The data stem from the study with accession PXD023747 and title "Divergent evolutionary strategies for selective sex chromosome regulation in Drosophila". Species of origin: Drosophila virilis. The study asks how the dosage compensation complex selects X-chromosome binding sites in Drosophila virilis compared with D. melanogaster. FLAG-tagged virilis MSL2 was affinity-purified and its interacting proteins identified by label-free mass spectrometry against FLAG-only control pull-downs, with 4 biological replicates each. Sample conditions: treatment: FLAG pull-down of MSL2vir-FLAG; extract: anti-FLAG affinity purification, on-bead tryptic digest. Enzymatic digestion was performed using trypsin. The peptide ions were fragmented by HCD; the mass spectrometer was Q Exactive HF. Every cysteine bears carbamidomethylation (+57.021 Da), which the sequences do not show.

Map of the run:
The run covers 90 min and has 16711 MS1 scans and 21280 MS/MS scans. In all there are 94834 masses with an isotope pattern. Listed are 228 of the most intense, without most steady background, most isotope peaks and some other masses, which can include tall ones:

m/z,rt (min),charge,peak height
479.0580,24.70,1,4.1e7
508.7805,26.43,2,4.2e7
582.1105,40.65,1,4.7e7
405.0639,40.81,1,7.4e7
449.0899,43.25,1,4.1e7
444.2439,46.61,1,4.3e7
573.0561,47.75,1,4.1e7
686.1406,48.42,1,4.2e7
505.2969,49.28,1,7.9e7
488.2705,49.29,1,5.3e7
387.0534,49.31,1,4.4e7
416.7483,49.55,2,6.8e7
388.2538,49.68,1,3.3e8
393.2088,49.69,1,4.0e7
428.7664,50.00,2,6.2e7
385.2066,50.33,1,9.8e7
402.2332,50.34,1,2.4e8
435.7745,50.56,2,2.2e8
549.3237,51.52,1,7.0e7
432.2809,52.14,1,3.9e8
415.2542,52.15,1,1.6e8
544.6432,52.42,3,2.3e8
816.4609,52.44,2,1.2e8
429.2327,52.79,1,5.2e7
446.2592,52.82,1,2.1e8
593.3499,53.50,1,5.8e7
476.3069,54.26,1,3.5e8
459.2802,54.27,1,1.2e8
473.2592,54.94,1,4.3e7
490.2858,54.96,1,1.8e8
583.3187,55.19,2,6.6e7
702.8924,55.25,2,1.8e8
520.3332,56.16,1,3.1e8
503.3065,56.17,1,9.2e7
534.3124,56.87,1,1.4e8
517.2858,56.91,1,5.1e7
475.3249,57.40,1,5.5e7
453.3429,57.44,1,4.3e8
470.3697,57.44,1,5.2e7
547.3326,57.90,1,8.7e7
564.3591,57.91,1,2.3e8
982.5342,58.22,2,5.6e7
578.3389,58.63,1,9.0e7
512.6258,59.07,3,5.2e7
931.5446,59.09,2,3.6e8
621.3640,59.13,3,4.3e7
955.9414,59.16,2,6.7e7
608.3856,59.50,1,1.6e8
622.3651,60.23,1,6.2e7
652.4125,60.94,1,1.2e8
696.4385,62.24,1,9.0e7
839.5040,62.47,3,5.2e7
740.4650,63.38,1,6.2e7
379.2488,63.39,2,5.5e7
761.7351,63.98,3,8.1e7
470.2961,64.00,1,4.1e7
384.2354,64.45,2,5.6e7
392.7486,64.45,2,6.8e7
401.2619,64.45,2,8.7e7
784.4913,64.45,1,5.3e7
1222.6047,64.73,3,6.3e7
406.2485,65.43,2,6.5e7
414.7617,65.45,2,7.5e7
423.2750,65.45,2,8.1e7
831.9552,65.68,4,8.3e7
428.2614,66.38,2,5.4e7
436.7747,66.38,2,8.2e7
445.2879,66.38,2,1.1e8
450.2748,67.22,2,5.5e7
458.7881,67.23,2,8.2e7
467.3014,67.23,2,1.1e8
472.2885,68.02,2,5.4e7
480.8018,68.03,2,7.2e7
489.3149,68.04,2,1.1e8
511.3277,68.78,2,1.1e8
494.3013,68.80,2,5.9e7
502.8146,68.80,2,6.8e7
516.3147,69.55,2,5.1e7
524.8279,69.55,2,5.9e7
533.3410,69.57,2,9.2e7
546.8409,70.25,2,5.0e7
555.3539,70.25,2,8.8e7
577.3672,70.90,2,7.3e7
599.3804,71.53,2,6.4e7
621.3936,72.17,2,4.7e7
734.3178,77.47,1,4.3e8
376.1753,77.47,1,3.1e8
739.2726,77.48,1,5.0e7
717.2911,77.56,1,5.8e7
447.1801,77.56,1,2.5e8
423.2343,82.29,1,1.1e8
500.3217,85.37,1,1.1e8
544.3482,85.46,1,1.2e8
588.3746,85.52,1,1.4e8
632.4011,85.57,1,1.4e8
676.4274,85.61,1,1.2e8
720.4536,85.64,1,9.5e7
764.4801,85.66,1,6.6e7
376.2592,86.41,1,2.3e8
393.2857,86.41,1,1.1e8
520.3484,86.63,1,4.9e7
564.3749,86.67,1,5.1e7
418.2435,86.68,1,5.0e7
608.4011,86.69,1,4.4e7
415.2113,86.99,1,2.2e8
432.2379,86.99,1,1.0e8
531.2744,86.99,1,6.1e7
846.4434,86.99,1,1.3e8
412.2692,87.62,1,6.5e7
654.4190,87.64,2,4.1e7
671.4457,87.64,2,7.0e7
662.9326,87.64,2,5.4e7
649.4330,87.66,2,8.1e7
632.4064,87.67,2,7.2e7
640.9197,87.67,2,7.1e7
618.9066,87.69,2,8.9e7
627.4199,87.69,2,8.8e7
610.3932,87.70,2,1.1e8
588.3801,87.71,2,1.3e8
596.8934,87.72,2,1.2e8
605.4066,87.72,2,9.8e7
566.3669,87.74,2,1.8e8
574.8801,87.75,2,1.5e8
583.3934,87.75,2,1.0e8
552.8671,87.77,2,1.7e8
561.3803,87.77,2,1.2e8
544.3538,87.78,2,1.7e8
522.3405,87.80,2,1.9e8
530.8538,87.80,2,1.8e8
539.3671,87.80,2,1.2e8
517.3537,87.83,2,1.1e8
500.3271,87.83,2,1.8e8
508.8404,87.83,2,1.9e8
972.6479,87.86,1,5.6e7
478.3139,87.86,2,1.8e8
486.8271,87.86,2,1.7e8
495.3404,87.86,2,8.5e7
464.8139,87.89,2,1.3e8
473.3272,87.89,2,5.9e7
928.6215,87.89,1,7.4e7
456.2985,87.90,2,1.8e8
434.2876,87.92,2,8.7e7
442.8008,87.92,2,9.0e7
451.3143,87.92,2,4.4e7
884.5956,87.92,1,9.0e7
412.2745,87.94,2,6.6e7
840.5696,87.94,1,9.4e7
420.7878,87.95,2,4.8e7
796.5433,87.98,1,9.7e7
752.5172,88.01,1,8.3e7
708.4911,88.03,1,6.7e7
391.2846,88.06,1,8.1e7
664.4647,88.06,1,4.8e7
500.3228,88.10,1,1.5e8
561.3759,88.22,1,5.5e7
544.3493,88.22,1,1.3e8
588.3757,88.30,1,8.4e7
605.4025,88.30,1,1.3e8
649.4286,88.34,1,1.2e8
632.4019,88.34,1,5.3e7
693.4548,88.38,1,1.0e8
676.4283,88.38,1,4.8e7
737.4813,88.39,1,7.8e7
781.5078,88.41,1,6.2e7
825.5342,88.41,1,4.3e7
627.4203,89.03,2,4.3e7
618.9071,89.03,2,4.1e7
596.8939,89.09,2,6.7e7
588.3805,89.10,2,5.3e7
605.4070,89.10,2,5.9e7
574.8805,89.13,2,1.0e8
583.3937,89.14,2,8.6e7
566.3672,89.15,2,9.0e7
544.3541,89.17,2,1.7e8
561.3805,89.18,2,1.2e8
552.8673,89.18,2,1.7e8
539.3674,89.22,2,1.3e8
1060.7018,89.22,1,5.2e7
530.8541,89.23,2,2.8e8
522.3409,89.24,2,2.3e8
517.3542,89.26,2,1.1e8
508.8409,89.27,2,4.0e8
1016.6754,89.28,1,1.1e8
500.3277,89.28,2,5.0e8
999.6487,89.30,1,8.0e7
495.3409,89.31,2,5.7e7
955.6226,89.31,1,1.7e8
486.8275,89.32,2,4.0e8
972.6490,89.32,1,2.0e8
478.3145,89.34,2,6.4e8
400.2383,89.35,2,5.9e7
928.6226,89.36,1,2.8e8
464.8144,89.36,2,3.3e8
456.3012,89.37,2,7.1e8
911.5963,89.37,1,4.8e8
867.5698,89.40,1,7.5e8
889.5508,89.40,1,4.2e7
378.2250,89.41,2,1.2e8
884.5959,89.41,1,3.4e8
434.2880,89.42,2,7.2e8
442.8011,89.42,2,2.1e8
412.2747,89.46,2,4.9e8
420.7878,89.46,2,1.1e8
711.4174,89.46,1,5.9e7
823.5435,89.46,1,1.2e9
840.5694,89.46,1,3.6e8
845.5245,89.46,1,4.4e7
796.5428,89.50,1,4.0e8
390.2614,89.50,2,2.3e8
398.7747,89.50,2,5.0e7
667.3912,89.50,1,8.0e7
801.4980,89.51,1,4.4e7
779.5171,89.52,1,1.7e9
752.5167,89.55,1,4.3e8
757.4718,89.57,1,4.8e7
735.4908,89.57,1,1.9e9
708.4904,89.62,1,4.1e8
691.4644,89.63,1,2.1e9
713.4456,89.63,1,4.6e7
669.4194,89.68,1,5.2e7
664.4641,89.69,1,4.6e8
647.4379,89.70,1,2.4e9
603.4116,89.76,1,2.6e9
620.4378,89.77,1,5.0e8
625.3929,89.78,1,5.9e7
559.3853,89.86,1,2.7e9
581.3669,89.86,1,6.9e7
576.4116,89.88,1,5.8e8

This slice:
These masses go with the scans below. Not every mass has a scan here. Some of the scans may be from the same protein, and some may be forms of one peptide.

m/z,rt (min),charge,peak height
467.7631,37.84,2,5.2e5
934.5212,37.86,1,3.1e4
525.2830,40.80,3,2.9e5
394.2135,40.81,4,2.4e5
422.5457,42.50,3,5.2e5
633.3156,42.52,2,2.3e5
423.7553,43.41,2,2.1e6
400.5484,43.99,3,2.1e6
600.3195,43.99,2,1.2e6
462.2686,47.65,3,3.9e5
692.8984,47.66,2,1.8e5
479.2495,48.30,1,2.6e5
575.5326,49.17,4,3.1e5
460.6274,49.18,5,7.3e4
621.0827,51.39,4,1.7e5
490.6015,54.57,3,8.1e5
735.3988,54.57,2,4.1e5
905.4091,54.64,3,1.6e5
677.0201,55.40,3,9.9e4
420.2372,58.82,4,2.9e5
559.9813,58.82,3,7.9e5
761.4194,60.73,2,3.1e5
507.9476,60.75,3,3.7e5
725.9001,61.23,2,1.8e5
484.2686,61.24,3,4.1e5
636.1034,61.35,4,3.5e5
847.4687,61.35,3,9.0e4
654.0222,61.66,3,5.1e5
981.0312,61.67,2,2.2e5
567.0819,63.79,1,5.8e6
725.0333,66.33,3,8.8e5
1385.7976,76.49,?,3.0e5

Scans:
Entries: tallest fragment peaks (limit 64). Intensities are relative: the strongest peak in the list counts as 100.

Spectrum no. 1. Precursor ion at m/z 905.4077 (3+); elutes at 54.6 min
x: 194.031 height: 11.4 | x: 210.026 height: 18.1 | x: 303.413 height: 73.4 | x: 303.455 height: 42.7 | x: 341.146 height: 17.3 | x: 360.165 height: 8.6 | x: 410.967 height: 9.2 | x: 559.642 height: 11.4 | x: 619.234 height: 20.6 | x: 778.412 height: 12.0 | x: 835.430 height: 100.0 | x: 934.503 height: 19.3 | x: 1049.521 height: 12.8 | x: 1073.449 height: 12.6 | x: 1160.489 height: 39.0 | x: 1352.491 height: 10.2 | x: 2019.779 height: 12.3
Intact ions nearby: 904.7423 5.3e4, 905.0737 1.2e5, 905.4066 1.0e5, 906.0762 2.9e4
Peaks accounted for: y8 778.41 | y9 +G 835.43 | y10 +V 934.50 | y11 +D 1049.52 | b10 1073.45 | b11 +S 1160.49 | PGAD internal 341.15 | PGADYD internal 619.23
Putative IDs:
* AASGELDHYESPGADYDVGSSSSLAAR via the M+2 peak, 0.60

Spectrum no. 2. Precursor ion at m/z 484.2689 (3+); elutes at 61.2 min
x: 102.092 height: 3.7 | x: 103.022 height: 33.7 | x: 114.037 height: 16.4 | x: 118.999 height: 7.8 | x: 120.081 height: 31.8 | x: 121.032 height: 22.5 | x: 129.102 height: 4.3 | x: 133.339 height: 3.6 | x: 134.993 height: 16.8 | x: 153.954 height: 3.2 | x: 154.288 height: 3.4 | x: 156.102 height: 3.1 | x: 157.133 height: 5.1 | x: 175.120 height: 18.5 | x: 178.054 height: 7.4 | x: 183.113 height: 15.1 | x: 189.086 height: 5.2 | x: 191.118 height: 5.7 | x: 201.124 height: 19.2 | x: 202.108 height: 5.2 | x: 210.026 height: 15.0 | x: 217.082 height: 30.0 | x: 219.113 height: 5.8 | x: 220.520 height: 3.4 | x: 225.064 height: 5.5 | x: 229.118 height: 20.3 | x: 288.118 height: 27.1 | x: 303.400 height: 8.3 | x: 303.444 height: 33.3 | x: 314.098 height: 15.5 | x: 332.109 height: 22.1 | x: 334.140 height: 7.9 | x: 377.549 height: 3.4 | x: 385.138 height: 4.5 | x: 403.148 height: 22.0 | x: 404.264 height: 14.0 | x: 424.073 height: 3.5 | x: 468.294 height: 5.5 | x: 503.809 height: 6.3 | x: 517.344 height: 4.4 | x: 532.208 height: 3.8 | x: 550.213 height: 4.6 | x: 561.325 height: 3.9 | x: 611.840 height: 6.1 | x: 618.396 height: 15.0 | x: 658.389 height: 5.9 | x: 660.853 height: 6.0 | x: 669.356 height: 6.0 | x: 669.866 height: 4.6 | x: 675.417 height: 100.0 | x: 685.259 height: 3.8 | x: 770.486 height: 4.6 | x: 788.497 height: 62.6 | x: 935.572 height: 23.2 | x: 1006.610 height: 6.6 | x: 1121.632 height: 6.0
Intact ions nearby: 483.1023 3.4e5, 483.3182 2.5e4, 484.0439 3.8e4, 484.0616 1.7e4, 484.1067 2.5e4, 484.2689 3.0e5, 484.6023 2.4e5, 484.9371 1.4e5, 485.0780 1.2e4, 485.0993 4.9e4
Peaks accounted for: y1 +R 175.12 | y3 +TK 404.26 | y4 +L 517.34 | y5 +T 618.40 | y6 +G 675.42 | y7 +L 788.50 | y8 +F 935.57 | y8^2 468.29 | y9 +A 1006.61 | y9^2 503.81 | y10 +D 1121.63 | y10^2 561.33 | y11^2 +T 611.84 | y12^2 +D 669.36 | b2 +ID 229.12 | y6-NH3 658.39 | y7-H2O 770.49 | y12-NH3^2 660.85 | a2 201.12 | DT-CO internal 189.09 | AF-CO internal 191.12 | DT internal 217.08 | AF internal 219.11 | TDA internal 288.12 | DTD-H2O internal 314.10 | DTD internal 332.11 | DAF internal 334.14 | DTDA internal 403.15 | Imm-F 120.08
Putative IDs:
* IDTDAFLGTLTKR, 0.99

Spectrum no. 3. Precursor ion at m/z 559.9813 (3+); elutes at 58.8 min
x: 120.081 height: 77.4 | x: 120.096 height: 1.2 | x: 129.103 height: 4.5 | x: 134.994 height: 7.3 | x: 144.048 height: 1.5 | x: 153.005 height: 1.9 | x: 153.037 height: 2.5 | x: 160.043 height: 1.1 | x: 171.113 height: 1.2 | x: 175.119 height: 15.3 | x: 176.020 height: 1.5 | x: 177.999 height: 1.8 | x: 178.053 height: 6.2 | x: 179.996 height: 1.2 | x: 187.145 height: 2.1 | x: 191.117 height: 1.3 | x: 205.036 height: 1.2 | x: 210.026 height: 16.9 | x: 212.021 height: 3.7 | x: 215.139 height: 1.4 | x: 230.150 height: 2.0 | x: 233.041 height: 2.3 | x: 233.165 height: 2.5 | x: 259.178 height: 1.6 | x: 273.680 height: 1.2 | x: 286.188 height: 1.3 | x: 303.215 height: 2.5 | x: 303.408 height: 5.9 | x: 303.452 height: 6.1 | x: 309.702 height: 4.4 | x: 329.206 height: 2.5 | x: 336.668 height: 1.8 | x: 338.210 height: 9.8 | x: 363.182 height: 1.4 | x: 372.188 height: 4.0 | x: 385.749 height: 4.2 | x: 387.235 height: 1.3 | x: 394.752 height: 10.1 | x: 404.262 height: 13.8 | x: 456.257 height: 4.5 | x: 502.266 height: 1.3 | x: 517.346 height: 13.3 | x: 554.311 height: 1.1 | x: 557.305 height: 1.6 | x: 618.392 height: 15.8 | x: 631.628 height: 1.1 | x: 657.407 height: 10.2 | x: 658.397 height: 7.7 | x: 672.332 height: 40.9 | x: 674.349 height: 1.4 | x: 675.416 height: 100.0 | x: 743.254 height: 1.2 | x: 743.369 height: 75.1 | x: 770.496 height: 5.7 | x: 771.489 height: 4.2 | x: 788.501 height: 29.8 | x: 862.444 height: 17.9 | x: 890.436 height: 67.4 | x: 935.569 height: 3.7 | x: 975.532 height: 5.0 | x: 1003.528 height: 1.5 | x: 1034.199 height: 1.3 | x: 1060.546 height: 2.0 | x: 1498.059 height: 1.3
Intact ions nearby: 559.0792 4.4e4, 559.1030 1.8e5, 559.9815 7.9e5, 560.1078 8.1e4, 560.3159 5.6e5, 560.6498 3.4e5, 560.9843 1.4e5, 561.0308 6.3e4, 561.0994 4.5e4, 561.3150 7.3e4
Relative to scan 2, the neutral mass is about 227.14 Da heavier. Shared peaks include that scan's y1, y3, y4, y5, y6, y7 and y8. Shifted by that mass: scan 2's b2 to 456.26 (b4 here).
Peaks accounted for: y1 +R 175.12 | y2 +K 303.22 | y3 +T 404.26 | y4 +L 517.35 | y4^2 259.18 | y5 +T 618.39 | y5^2 309.70 | y6 +G 675.42 | y6^2 338.21 | y7 +L 788.50 | y7^2 394.75 | y8 +F 935.57 | b4 456.26 | b5 +T 557.31 | b6 +D 672.33 | b6^2 336.67 | b7 +A 743.37 | b7^2 372.19 | b8 +F 890.44 | b9 +L 1003.53 | b9^2 502.27 | b10 +G 1060.55 | y2-NH3 286.19 | y3-NH3 387.24 | y6-H2O 657.41 | y6-NH3 658.40 | y6-H2O^2 329.21 | y7-H2O 770.50 | y7-H2O^2 385.75 | b7-H2O^2 363.18 | a8 862.44 | a9 975.53 | precursor-NH3^3 554.31 | LG internal 171.11 | TL-CO internal 187.15 | TL internal 215.14 | TK internal 230.15 | Imm-F 120.08
Putative IDs:
* ARIDTDAFLGTLTKR, 0.99

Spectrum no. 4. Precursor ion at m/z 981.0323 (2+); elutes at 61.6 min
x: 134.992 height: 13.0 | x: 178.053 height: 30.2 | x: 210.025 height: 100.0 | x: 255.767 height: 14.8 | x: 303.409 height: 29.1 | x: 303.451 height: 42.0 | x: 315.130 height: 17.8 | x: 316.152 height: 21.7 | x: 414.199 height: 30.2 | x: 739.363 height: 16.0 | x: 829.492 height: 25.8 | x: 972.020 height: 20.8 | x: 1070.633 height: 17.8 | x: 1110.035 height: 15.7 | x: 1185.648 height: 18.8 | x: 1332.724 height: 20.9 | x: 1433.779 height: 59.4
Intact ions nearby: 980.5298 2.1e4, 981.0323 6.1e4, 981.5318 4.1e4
Peaks accounted for: y8 829.49 | y10 +QL 1070.63 | y11 +D 1185.65 | y12 +F 1332.72 | y13 +T 1433.78 | b4 315.13 | b5 +V 414.20 | precursor-NH3^2 972.02
Putative IDs:
* AGGEVLTFDQLALRSPTGK via the M+1 peak, 0.90

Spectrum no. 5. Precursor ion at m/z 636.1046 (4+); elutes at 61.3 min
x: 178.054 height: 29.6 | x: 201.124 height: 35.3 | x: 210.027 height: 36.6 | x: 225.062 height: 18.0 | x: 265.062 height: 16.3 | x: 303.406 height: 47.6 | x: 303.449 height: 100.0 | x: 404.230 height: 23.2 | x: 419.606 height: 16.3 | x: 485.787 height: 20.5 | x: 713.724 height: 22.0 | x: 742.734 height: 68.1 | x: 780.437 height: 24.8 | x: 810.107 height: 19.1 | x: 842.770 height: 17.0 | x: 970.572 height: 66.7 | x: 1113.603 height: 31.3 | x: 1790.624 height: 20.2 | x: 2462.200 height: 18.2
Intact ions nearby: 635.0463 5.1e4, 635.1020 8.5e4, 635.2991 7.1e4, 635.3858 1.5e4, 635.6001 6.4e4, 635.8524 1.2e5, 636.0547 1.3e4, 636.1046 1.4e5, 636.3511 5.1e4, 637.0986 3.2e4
Peaks accounted for: y3 +WAK 404.23 | y8 970.57 | y8^2 485.79 | y18^3 713.72 | y19^2 +S 1113.60 | y19^3 742.73 | y20^3 +L 780.44 | b2 +LS 201.12
Putative IDs:
* LSLSGDSTEKFIYKPKDLIWAK via the M+2 peak, 0.60

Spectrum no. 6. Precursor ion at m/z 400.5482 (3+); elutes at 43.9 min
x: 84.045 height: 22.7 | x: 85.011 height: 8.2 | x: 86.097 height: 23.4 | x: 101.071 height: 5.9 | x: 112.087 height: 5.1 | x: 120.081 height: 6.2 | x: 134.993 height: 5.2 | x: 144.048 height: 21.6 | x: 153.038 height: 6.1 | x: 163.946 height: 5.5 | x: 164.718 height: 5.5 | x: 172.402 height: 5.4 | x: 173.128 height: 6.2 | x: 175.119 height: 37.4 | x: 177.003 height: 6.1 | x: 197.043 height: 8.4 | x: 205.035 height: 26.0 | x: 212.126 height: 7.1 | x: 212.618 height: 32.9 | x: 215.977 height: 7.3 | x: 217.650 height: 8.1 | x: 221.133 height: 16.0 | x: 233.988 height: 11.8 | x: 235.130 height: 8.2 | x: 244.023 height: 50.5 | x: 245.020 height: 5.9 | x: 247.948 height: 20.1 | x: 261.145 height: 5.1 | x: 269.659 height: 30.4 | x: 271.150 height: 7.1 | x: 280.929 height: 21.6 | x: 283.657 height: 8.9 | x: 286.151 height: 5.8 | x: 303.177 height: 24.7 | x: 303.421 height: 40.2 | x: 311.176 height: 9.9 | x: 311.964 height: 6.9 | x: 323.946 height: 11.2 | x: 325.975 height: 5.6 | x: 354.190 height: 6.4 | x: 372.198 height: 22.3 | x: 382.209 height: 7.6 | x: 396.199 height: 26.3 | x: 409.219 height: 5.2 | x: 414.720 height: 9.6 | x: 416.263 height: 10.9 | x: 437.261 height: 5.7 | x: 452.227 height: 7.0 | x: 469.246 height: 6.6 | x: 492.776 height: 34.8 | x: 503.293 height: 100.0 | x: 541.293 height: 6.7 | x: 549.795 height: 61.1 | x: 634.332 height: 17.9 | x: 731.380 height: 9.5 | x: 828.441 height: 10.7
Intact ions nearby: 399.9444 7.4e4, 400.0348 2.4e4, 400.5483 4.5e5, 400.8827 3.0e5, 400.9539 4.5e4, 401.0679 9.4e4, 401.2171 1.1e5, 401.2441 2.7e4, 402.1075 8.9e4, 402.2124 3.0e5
Peaks accounted for: y1 +R 175.12 | y2 +Q 303.18 | y3 +L 416.26 | y4 +S 503.29 | y5 +M 634.33 | y6 +P 731.38 | y7 +P 828.44 | y7^2 414.72 | y8^2 +R 492.78 | y9^2 +N 549.80 | b3 +TNR 372.20 | b4 +P 469.25 | b4^2 235.13 | b5^2 +P 283.66 | y2-NH3 286.15 | b3-H2O 354.19 | b4-NH3 452.23 | NR internal 271.15 | Imm-Q-NH3 84.05 | Imm-L/I 86.10 | Imm-Q 101.07 | Imm-R-NH3 112.09
Putative IDs:
* TNRPPMSLQR, 0.99

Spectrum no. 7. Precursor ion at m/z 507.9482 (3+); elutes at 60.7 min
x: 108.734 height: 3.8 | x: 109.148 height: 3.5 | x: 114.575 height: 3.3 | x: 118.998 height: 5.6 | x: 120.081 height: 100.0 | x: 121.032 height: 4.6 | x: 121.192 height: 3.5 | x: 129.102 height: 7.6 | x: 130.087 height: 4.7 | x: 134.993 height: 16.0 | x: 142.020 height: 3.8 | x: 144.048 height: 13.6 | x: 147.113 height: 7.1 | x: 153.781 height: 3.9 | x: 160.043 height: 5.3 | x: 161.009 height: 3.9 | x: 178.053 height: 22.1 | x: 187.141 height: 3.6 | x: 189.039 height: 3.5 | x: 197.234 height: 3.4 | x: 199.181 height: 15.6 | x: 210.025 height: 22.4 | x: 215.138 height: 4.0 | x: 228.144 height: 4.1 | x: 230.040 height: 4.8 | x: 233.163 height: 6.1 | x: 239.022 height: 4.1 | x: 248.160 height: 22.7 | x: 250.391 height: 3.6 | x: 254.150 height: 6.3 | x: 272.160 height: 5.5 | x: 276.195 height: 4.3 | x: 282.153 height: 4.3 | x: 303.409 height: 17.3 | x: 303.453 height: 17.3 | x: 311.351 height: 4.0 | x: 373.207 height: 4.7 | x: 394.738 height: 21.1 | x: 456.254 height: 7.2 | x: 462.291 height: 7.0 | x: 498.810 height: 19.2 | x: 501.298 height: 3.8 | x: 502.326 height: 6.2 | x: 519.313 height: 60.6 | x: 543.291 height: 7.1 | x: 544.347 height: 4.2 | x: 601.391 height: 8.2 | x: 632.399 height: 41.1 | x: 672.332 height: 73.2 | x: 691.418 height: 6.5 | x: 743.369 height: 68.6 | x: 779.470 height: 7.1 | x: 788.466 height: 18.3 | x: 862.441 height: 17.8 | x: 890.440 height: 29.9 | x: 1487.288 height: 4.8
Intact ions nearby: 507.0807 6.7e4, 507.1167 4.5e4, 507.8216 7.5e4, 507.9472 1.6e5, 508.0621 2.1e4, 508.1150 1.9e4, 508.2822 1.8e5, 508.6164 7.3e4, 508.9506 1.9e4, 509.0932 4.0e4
Against scan 3, the neutral mass is about 156.10 Da lighter. Shared peaks include scan 3's b4, b6, b7 and b8. Moved by the same mass: that scan's y2 to 147.11 (y1 here), y3 to 248.16 (y2 here), y5 to 462.29 (y4 here), y6 to 519.31 (y5 here), y7 to 632.40 (y6 here).
Peaks accounted for: y1 +K 147.11 | y2 +T 248.16 | y4 +TL 462.29 | y5 +G 519.31 | y6 +L 632.40 | y7 +F 779.47 | b2 +AR 228.14 | b2^2 114.58 | b4 +ID 456.25 | b6 +TD 672.33 | b7 +A 743.37 | b8 +F 890.44 | y1-H2O 129.10 | y1-NH3 130.09 | y5-H2O 501.30 | a8 862.44 | TL internal 215.14 | LGT-H2O internal 254.15 | LGT internal 272.16 | GTLT internal 373.21 | Imm-F 120.08
Putative IDs:
* ARIDTDAFLGTLTK, 0.99

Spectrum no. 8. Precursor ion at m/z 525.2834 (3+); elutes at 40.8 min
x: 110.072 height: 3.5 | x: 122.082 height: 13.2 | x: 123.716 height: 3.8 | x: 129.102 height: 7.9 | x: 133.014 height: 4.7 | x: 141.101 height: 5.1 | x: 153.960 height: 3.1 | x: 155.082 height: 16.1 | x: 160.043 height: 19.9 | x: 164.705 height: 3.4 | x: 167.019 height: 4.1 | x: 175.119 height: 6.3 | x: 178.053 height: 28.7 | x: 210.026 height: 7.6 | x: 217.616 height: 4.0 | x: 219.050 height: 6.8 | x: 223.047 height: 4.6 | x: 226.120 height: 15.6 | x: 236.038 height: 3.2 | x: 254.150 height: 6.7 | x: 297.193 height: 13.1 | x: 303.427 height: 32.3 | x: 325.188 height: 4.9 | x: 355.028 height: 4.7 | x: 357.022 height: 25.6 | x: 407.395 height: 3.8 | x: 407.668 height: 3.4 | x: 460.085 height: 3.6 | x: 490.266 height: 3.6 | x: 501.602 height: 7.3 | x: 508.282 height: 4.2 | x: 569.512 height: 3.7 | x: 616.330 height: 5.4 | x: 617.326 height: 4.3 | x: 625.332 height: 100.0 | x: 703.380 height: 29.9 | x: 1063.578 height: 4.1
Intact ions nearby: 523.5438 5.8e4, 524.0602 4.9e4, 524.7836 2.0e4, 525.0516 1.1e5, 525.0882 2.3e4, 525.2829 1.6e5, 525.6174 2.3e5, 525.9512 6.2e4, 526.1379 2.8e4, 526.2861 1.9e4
Peaks accounted for: y1 +R 175.12 | y8^2 508.28 | y10^2 +PH 625.33 | y12^2 +GV 703.38 | y13^3 +P 501.60 | b3 +APG 226.12 | b4 +V 325.19 | y10-H2O^2 616.33 | a2 141.10 | a4 297.19 | PG internal 155.08 | PGV internal 254.15 | Imm-H 110.07
Putative IDs:
* APGVPHSHTRPYVR, 0.90

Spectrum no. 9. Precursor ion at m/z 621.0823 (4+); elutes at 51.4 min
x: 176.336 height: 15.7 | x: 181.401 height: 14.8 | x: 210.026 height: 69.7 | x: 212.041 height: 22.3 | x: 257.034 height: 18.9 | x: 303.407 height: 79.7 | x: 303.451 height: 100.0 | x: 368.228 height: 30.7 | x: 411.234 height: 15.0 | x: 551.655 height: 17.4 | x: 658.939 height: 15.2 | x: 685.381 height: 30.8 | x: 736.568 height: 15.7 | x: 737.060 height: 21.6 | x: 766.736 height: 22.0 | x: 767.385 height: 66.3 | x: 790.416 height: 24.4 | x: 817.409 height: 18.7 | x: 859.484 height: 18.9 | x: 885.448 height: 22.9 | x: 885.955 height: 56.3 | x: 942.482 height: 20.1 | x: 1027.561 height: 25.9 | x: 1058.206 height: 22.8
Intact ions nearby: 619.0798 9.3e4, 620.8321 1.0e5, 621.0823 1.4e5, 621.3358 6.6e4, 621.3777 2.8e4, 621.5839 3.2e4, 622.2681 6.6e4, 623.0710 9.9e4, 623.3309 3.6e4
Peaks accounted for: no ion series assigned
Putative IDs: unassigned

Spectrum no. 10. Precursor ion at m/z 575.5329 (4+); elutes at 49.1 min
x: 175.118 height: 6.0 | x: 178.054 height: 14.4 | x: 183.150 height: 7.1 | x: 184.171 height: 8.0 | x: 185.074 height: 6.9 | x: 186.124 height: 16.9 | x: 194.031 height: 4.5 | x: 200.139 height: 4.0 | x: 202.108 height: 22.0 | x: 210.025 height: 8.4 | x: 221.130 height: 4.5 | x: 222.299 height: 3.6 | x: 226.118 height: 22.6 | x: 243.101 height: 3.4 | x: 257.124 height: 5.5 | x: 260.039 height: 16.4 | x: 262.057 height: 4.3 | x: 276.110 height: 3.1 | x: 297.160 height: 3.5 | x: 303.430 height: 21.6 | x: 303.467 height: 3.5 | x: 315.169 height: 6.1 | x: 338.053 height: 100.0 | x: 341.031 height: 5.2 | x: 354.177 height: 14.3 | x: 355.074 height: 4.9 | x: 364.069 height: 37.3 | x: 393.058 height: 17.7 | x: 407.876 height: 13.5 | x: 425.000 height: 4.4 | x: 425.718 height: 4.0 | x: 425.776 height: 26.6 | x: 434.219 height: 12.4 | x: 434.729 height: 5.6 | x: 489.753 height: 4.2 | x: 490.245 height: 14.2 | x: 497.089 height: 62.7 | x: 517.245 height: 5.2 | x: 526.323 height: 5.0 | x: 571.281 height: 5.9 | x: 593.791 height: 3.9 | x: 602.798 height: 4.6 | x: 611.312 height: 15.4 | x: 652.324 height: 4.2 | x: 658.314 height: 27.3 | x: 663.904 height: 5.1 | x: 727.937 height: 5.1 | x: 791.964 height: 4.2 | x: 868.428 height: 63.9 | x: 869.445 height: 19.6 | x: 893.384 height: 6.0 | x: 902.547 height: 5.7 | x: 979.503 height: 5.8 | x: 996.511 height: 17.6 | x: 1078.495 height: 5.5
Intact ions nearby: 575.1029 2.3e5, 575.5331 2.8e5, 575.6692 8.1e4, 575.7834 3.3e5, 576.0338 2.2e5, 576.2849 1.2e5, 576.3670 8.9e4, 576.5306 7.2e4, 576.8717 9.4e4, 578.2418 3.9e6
Peaks accounted for: y1 +R 175.12 | y3 +MQ 434.22 | y4 +H 571.28 | y5 +S 658.31 | y7^2 +PL 434.73 | y8 +Q 996.51 | y10^2 +PQ 611.31 | y10^3 407.88 | b2 +GK 186.12 | b3 +E 315.17 | b5 +MA 517.25 | b10 1078.50 | y7-H2O^2 425.72 | y8-H2O^2 489.75 | y8-NH3^2 490.25 | y10-NH3^2 602.80 | b3-H2O 297.16 | PQQ internal 354.18
Putative IDs:
* GKEMAKGDFNPQQPLSHMQR, 0.99

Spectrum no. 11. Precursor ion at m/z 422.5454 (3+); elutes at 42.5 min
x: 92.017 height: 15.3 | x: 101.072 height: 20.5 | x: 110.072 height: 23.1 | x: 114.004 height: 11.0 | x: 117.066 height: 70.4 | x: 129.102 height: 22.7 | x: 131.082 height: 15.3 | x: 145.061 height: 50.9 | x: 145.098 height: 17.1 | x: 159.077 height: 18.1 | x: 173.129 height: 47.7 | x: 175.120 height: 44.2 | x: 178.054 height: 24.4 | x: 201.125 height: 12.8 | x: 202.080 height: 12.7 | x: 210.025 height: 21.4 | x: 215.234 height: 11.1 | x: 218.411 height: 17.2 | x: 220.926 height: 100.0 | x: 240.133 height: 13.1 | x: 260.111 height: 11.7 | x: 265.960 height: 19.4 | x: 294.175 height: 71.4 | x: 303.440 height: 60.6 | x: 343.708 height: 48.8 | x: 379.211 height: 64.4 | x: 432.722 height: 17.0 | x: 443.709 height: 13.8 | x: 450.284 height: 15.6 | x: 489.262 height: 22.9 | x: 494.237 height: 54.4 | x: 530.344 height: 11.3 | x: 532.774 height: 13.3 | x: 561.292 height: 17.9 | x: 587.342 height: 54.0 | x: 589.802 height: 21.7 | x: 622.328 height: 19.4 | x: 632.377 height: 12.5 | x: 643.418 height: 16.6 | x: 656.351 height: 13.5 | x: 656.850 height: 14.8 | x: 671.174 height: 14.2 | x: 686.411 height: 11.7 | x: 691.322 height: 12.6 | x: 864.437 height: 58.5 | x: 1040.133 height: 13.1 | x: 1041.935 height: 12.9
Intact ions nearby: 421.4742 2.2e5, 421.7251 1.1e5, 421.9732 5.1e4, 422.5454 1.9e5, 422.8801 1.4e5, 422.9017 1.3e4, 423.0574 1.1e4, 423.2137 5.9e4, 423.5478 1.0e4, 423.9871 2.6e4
Peaks accounted for: y1 +R 175.12 | y3 +FG 379.21 | y4 +D 494.24 | y5 +K 622.33 | y7 +NQ 864.44 | y7^2 432.72 | y8^2 +L 489.26 | y9^2 +S 532.77 | y10^2 +G 561.29 | y11^2 +G 589.80 | b2 +SG 145.06 | b3 +G 202.08 | a2 117.07 | Imm-Q 101.07
Putative IDs:
* SGGSLNQKDFGR, 0.99

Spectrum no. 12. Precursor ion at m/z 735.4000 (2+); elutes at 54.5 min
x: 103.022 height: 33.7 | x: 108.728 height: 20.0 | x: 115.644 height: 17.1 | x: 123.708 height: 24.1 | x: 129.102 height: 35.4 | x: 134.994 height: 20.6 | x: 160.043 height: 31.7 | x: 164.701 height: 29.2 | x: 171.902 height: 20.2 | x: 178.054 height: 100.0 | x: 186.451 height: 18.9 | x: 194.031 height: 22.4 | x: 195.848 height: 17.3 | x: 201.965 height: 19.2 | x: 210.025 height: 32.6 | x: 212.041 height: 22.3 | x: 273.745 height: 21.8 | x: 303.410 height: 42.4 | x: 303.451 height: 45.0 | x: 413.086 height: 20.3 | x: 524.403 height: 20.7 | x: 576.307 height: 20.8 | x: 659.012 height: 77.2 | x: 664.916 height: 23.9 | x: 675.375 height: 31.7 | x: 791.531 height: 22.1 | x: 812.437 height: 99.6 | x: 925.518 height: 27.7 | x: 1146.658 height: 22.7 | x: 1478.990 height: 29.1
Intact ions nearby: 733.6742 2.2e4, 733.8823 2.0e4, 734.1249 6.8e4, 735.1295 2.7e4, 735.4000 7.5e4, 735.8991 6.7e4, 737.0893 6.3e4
Peaks accounted for: y5 576.31 | y6 +V 675.38 | y7 +H 812.44 | y8 +L 925.52
Putative IDs:
* LSLCALHVTQTAR, 0.90

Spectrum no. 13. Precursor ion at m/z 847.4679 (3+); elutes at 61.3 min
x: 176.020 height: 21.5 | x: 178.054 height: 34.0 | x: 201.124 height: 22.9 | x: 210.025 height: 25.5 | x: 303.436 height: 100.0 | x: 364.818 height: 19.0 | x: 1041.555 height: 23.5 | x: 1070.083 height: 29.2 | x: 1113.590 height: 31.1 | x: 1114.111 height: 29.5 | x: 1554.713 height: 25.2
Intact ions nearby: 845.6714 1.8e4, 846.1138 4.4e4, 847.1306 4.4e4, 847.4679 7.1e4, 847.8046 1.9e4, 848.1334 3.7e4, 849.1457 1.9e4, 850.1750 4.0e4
Peaks accounted for: y17^2 1041.56 | y18^2 +G 1070.08 | y19^2 +S 1113.59 | b2 +LS 201.12
Putative IDs:
* LSLSGDSTEKFIYKPKDLIWAK via the M+1 peak, 0.60

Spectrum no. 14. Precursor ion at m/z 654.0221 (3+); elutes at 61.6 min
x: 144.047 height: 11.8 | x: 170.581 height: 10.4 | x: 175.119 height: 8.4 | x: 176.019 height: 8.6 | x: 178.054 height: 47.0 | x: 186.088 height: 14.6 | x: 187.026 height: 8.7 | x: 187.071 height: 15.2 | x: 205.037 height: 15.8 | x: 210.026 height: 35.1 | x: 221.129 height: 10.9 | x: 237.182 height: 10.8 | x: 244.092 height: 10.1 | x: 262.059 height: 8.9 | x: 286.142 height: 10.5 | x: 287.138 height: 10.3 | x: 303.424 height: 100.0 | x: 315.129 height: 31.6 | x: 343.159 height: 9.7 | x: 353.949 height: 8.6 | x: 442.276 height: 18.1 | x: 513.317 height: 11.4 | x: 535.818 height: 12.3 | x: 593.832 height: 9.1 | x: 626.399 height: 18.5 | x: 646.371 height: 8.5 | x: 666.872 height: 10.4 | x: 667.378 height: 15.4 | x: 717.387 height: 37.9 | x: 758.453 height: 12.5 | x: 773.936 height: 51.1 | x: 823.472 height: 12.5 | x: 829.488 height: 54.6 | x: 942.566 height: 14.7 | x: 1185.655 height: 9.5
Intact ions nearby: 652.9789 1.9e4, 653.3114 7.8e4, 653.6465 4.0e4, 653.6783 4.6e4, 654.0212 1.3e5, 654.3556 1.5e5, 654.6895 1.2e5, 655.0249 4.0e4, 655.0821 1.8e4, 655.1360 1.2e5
Peaks accounted for: y7 758.45 | y8 +A 829.49 | y9 +L 942.57 | y10^2 +Q 535.82 | y11 +D 1185.66 | y12^2 +F 666.87 | y13^2 +T 717.39 | y14^2 +L 773.94 | y15^2 +V 823.47 | b3 +AGG 186.09 | b4 +E 315.13 | GGE internal 244.09 | GEV internal 286.14 | GGEV internal 343.16 | y12^2+i 667.38
Putative IDs:
* AGGEVLTFDQLALRSPTGK, 0.99

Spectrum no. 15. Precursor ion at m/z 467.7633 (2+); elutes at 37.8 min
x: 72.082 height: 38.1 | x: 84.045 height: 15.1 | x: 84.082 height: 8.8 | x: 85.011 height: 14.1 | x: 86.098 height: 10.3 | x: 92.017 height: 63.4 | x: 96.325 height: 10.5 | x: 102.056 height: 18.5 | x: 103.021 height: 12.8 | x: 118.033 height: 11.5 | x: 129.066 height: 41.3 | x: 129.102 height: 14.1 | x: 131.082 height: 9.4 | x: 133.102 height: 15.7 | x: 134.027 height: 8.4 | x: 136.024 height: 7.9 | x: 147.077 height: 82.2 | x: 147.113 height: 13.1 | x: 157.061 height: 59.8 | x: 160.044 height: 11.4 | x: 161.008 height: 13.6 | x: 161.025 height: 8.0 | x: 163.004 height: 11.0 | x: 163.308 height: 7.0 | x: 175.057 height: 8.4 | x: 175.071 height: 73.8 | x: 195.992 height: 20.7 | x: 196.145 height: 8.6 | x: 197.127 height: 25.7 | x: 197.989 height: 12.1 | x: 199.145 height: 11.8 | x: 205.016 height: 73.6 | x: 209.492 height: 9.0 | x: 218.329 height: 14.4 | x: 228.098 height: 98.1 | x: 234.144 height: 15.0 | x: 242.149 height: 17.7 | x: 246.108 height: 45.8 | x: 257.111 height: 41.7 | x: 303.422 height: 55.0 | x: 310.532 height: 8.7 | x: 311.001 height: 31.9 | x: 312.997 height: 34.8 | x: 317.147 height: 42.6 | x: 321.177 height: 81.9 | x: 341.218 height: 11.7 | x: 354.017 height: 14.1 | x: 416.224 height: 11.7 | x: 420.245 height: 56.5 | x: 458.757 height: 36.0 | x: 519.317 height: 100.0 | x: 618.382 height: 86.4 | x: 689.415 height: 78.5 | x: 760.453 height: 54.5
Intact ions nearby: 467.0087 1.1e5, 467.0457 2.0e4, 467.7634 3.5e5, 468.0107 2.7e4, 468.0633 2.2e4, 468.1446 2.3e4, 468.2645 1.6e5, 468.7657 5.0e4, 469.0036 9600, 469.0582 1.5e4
Peaks accounted for: y1 +K 147.11 | y2 +S 234.14 | y3 +S 321.18 | y4 +V 420.25 | y5 +V 519.32 | y6 +V 618.38 | y7 +A 689.42 | y8 +A 760.45 | b2 +SS 175.07 | b3 +A 246.11 | b4 +A 317.15 | y1-H2O 129.10 | b2-H2O 157.06 | b3-H2O 228.10 | a2 147.08 | precursor-H2O^2 458.76 | VV internal 199.15 | AAV internal 242.15 | AAVV internal 341.22 | Imm-V 72.08 | Imm-K-NH3 84.08
Putative IDs:
* SSAAVVVSSK, 0.99

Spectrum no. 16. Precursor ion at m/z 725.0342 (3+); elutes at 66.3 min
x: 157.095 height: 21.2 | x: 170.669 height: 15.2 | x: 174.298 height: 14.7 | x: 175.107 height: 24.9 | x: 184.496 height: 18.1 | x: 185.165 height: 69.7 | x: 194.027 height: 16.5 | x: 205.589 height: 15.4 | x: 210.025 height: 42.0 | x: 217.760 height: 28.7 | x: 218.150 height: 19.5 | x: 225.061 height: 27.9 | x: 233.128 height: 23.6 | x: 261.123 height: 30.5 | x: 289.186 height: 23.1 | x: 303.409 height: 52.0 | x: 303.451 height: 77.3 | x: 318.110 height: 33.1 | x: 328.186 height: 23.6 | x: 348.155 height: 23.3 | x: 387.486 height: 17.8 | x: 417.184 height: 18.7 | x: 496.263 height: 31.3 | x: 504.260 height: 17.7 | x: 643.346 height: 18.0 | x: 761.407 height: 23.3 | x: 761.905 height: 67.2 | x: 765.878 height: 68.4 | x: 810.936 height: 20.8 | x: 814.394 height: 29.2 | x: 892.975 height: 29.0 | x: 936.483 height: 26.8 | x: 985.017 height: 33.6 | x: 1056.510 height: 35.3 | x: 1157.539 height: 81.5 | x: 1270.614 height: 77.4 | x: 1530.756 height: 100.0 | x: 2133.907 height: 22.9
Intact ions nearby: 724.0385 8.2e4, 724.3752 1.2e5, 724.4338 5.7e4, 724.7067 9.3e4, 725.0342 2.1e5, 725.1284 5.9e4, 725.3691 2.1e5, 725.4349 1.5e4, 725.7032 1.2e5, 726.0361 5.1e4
Peaks accounted for: y4 496.26 | y7 +FGN 814.39 | y9 +NQ 1056.51 | y10 +T 1157.54 | y11 +L 1270.61 | y13 +PY 1530.76 | y13^2 765.88 | b3 +VLD 328.19 | b6 +AML 643.35 | a2 185.17 | PY-CO internal 233.13 | PY internal 261.12 | DAM internal 318.11
Putative IDs:
* VLDAMLPYLTNQFGNPHSR, 0.90

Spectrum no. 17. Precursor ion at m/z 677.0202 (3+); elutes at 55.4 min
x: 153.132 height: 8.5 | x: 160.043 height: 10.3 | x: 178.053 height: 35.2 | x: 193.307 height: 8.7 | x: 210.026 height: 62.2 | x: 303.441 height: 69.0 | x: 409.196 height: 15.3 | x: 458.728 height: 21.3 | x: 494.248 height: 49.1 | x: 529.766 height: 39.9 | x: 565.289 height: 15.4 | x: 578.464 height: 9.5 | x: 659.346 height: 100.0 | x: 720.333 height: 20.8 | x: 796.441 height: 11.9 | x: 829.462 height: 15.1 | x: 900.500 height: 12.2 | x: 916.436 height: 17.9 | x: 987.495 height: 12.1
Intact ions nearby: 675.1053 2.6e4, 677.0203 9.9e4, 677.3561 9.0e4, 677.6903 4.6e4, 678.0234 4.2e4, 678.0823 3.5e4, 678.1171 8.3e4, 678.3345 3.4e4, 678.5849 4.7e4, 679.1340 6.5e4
Peaks accounted for: y6 659.35 | y8 +AV 829.46 | y9 +A 900.50 | b6 720.33 | b7^2 +P 409.20 | b8 +V 916.44 | b8^2 458.73 | b9 +A 987.50 | b9^2 494.25 | b10^2 +A 529.77 | b11^2 +A 565.29
Putative IDs:
* RTEDFAPVAAAAAVPGTQTR, 0.90

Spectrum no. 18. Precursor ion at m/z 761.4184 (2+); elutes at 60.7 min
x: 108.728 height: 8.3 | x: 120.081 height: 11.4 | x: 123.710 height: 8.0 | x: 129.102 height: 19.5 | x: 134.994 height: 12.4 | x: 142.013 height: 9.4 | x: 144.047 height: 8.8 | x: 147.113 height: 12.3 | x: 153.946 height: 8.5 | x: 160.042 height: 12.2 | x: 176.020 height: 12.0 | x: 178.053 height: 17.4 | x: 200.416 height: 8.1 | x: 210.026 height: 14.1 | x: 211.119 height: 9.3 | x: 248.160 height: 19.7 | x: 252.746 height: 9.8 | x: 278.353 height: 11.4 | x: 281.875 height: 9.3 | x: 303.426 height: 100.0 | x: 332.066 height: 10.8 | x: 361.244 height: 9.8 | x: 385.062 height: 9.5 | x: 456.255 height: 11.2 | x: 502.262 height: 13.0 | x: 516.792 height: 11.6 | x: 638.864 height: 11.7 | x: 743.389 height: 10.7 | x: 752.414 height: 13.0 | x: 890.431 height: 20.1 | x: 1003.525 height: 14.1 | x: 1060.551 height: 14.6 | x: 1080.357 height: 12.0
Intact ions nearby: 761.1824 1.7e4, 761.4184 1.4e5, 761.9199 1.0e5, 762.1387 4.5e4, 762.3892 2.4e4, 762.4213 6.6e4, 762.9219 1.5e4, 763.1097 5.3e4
The same neutral mass as scan 7, in a different charge state and at about the same time. Shared peaks include scan 7's b4, b8, y1 and y2.
Peaks accounted for: y1 +K 147.11 | y2 +T 248.16 | y3 +L 361.24 | b4 456.26 | b8 890.43 | b9 +L 1003.53 | b9^2 502.26 | b10 +G 1060.55 | y1-H2O 129.10 | b2-NH3 211.12 | precursor-H2O^2 752.41 | Imm-F 120.08
Putative IDs:
* ARIDTDAFLGTLTK, 0.99

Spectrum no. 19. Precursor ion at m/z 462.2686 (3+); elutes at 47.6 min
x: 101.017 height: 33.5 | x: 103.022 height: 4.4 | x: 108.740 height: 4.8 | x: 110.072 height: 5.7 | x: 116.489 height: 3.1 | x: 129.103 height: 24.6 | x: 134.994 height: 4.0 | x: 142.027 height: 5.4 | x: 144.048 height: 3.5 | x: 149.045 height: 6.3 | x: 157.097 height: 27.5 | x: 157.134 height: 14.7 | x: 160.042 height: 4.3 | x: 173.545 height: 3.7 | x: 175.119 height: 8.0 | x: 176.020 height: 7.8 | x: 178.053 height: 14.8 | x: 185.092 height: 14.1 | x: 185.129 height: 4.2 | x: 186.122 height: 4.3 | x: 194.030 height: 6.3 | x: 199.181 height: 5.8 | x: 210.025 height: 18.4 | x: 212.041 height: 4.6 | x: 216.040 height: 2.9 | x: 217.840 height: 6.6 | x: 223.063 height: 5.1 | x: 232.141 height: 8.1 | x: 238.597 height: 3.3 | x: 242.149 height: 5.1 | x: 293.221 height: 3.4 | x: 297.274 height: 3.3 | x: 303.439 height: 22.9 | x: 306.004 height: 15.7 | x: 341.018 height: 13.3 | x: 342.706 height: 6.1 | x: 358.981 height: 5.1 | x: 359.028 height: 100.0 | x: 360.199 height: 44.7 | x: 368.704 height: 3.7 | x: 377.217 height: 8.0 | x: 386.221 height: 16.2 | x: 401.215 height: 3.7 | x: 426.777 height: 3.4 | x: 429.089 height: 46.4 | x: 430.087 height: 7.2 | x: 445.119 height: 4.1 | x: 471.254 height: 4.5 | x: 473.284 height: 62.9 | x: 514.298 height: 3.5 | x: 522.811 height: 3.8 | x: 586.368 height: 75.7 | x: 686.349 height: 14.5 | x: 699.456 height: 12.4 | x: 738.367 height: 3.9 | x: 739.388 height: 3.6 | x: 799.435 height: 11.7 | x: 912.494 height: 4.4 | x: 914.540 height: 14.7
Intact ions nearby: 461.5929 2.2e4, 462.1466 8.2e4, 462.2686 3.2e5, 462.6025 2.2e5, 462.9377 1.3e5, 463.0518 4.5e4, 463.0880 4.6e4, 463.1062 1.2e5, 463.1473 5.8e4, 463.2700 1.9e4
Peaks accounted for: y1 +R 175.12 | y2 +G 232.14 | y3 +Q 360.20 | y4 +L 473.28 | y5 +L 586.37 | y6 +L 699.46 | y8 +NT 914.54 | b2 +SP 185.09 | b5 +TGK 471.25 | b7 +NT 686.35 | b8 +L 799.44 | a2 157.10 | TGKN internal 401.22
Putative IDs:
* SPTGKNTLLLQGR, 0.99

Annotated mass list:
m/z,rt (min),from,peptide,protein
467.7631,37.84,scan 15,SSAAVVVSSK,Cytokine-like nuclear factor N-PAC (A0A0Q9WAA1)
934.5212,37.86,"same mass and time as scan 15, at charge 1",SSAAVVVSSK,Cytokine-like nuclear factor N-PAC (A0A0Q9WAA1)
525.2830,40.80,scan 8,APGVPHSHTRPYVR,Large ribosomal subunit protein eL18 (B4LI71)
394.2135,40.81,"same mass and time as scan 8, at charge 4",APGVPHSHTRPYVR,Large ribosomal subunit protein eL18 (B4LI71)
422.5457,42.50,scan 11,SGGSLNQKDFGR,NF-kappa-B-activating protein C-terminal domain-containing protein (B4M107)
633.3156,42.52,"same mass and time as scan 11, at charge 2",SGGSLNQKDFGR,NF-kappa-B-activating protein C-terminal domain-containing protein (B4M107)
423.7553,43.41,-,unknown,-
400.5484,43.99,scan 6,TNRPPMSLQR,Large ribosomal subunit protein eL18 (B4LI71)
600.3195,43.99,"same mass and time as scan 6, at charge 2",TNRPPMSLQR,Large ribosomal subunit protein eL18 (B4LI71)
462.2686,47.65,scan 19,SPTGKNTLLLQGR,Large ribosomal subunit protein eL18 (B4LI71)
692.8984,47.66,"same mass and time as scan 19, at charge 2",SPTGKNTLLLQGR,Large ribosomal subunit protein eL18 (B4LI71)
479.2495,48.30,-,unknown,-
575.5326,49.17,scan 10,GKEMAKGDFNPQQPLSHMQR,Cytokine-like nuclear factor N-PAC (A0A0Q9WAA1)
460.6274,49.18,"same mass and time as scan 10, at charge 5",GKEMAKGDFNPQQPLSHMQR,Cytokine-like nuclear factor N-PAC (A0A0Q9WAA1)
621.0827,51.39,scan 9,unknown,-
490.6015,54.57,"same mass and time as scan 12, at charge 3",LSLCALHVTQTAR,Large ribosomal subunit protein eL18 (B4LI71)
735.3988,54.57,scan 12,LSLCALHVTQTAR,Large ribosomal subunit protein eL18 (B4LI71)
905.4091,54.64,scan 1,AASGELDHYESPGADYDVGSSSSLAAR via the M+2 peak (uncertain),"Cytokine-like nuclear factor N-PAC (A0A0Q9WAA1), if the peptide is right"
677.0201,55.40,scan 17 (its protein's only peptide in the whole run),RTEDFAPVAAAAAVPGTQTR,Lamin-B receptor (B4LLP8) (rests on one peptide)
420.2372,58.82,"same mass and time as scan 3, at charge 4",ARIDTDAFLGTLTKR,Cytokine-like nuclear factor N-PAC (A0A0Q9WAA1)
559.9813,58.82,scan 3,ARIDTDAFLGTLTKR,Cytokine-like nuclear factor N-PAC (A0A0Q9WAA1)
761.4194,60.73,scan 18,ARIDTDAFLGTLTK,Cytokine-like nuclear factor N-PAC (A0A0Q9WAA1)
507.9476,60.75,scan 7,ARIDTDAFLGTLTK,Cytokine-like nuclear factor N-PAC (A0A0Q9WAA1)
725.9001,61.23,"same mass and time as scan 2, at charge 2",IDTDAFLGTLTKR,Cytokine-like nuclear factor N-PAC (A0A0Q9WAA1)
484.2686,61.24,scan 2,IDTDAFLGTLTKR,Cytokine-like nuclear factor N-PAC (A0A0Q9WAA1)
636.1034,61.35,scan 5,LSLSGDSTEKFIYKPKDLIWAK via the M+2 peak (uncertain),"Cytokine-like nuclear factor N-PAC (A0A0Q9WAA1), if the peptide is right"
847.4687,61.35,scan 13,LSLSGDSTEKFIYKPKDLIWAK via the M+1 peak (uncertain),"Cytokine-like nuclear factor N-PAC (A0A0Q9WAA1), if the peptide is right"
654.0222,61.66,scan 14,AGGEVLTFDQLALRSPTGK,Large ribosomal subunit protein eL18 (B4LI71)
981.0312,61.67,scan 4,AGGEVLTFDQLALRSPTGK via the M+1 peak,Large ribosomal subunit protein eL18 (B4LI71)
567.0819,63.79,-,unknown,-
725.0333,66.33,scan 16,VLDAMLPYLTNQFGNPHSR,cysteine desulfurase (B4LQW5)
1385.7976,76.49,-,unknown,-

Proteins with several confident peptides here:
- Scans 2, 3, 7, 10, 15 and 18: 5 peptides of Cytokine-like nuclear factor N-PAC (Dvir\GJ17926, A0A0Q9WAA1). These scans cover residues 202-211, 274-288 and 548-567 of its 615 residues. Scans 1, 5 and 13 may belong here too.
- Scans 4, 6, 8, 12, 14 and 19: 5 peptides of Large ribosomal subunit protein eL18 (Dvir\GJ13360, B4LI71). These scans cover residues 56-65, 98-110, 116-142 and 155-168 of its 188 residues.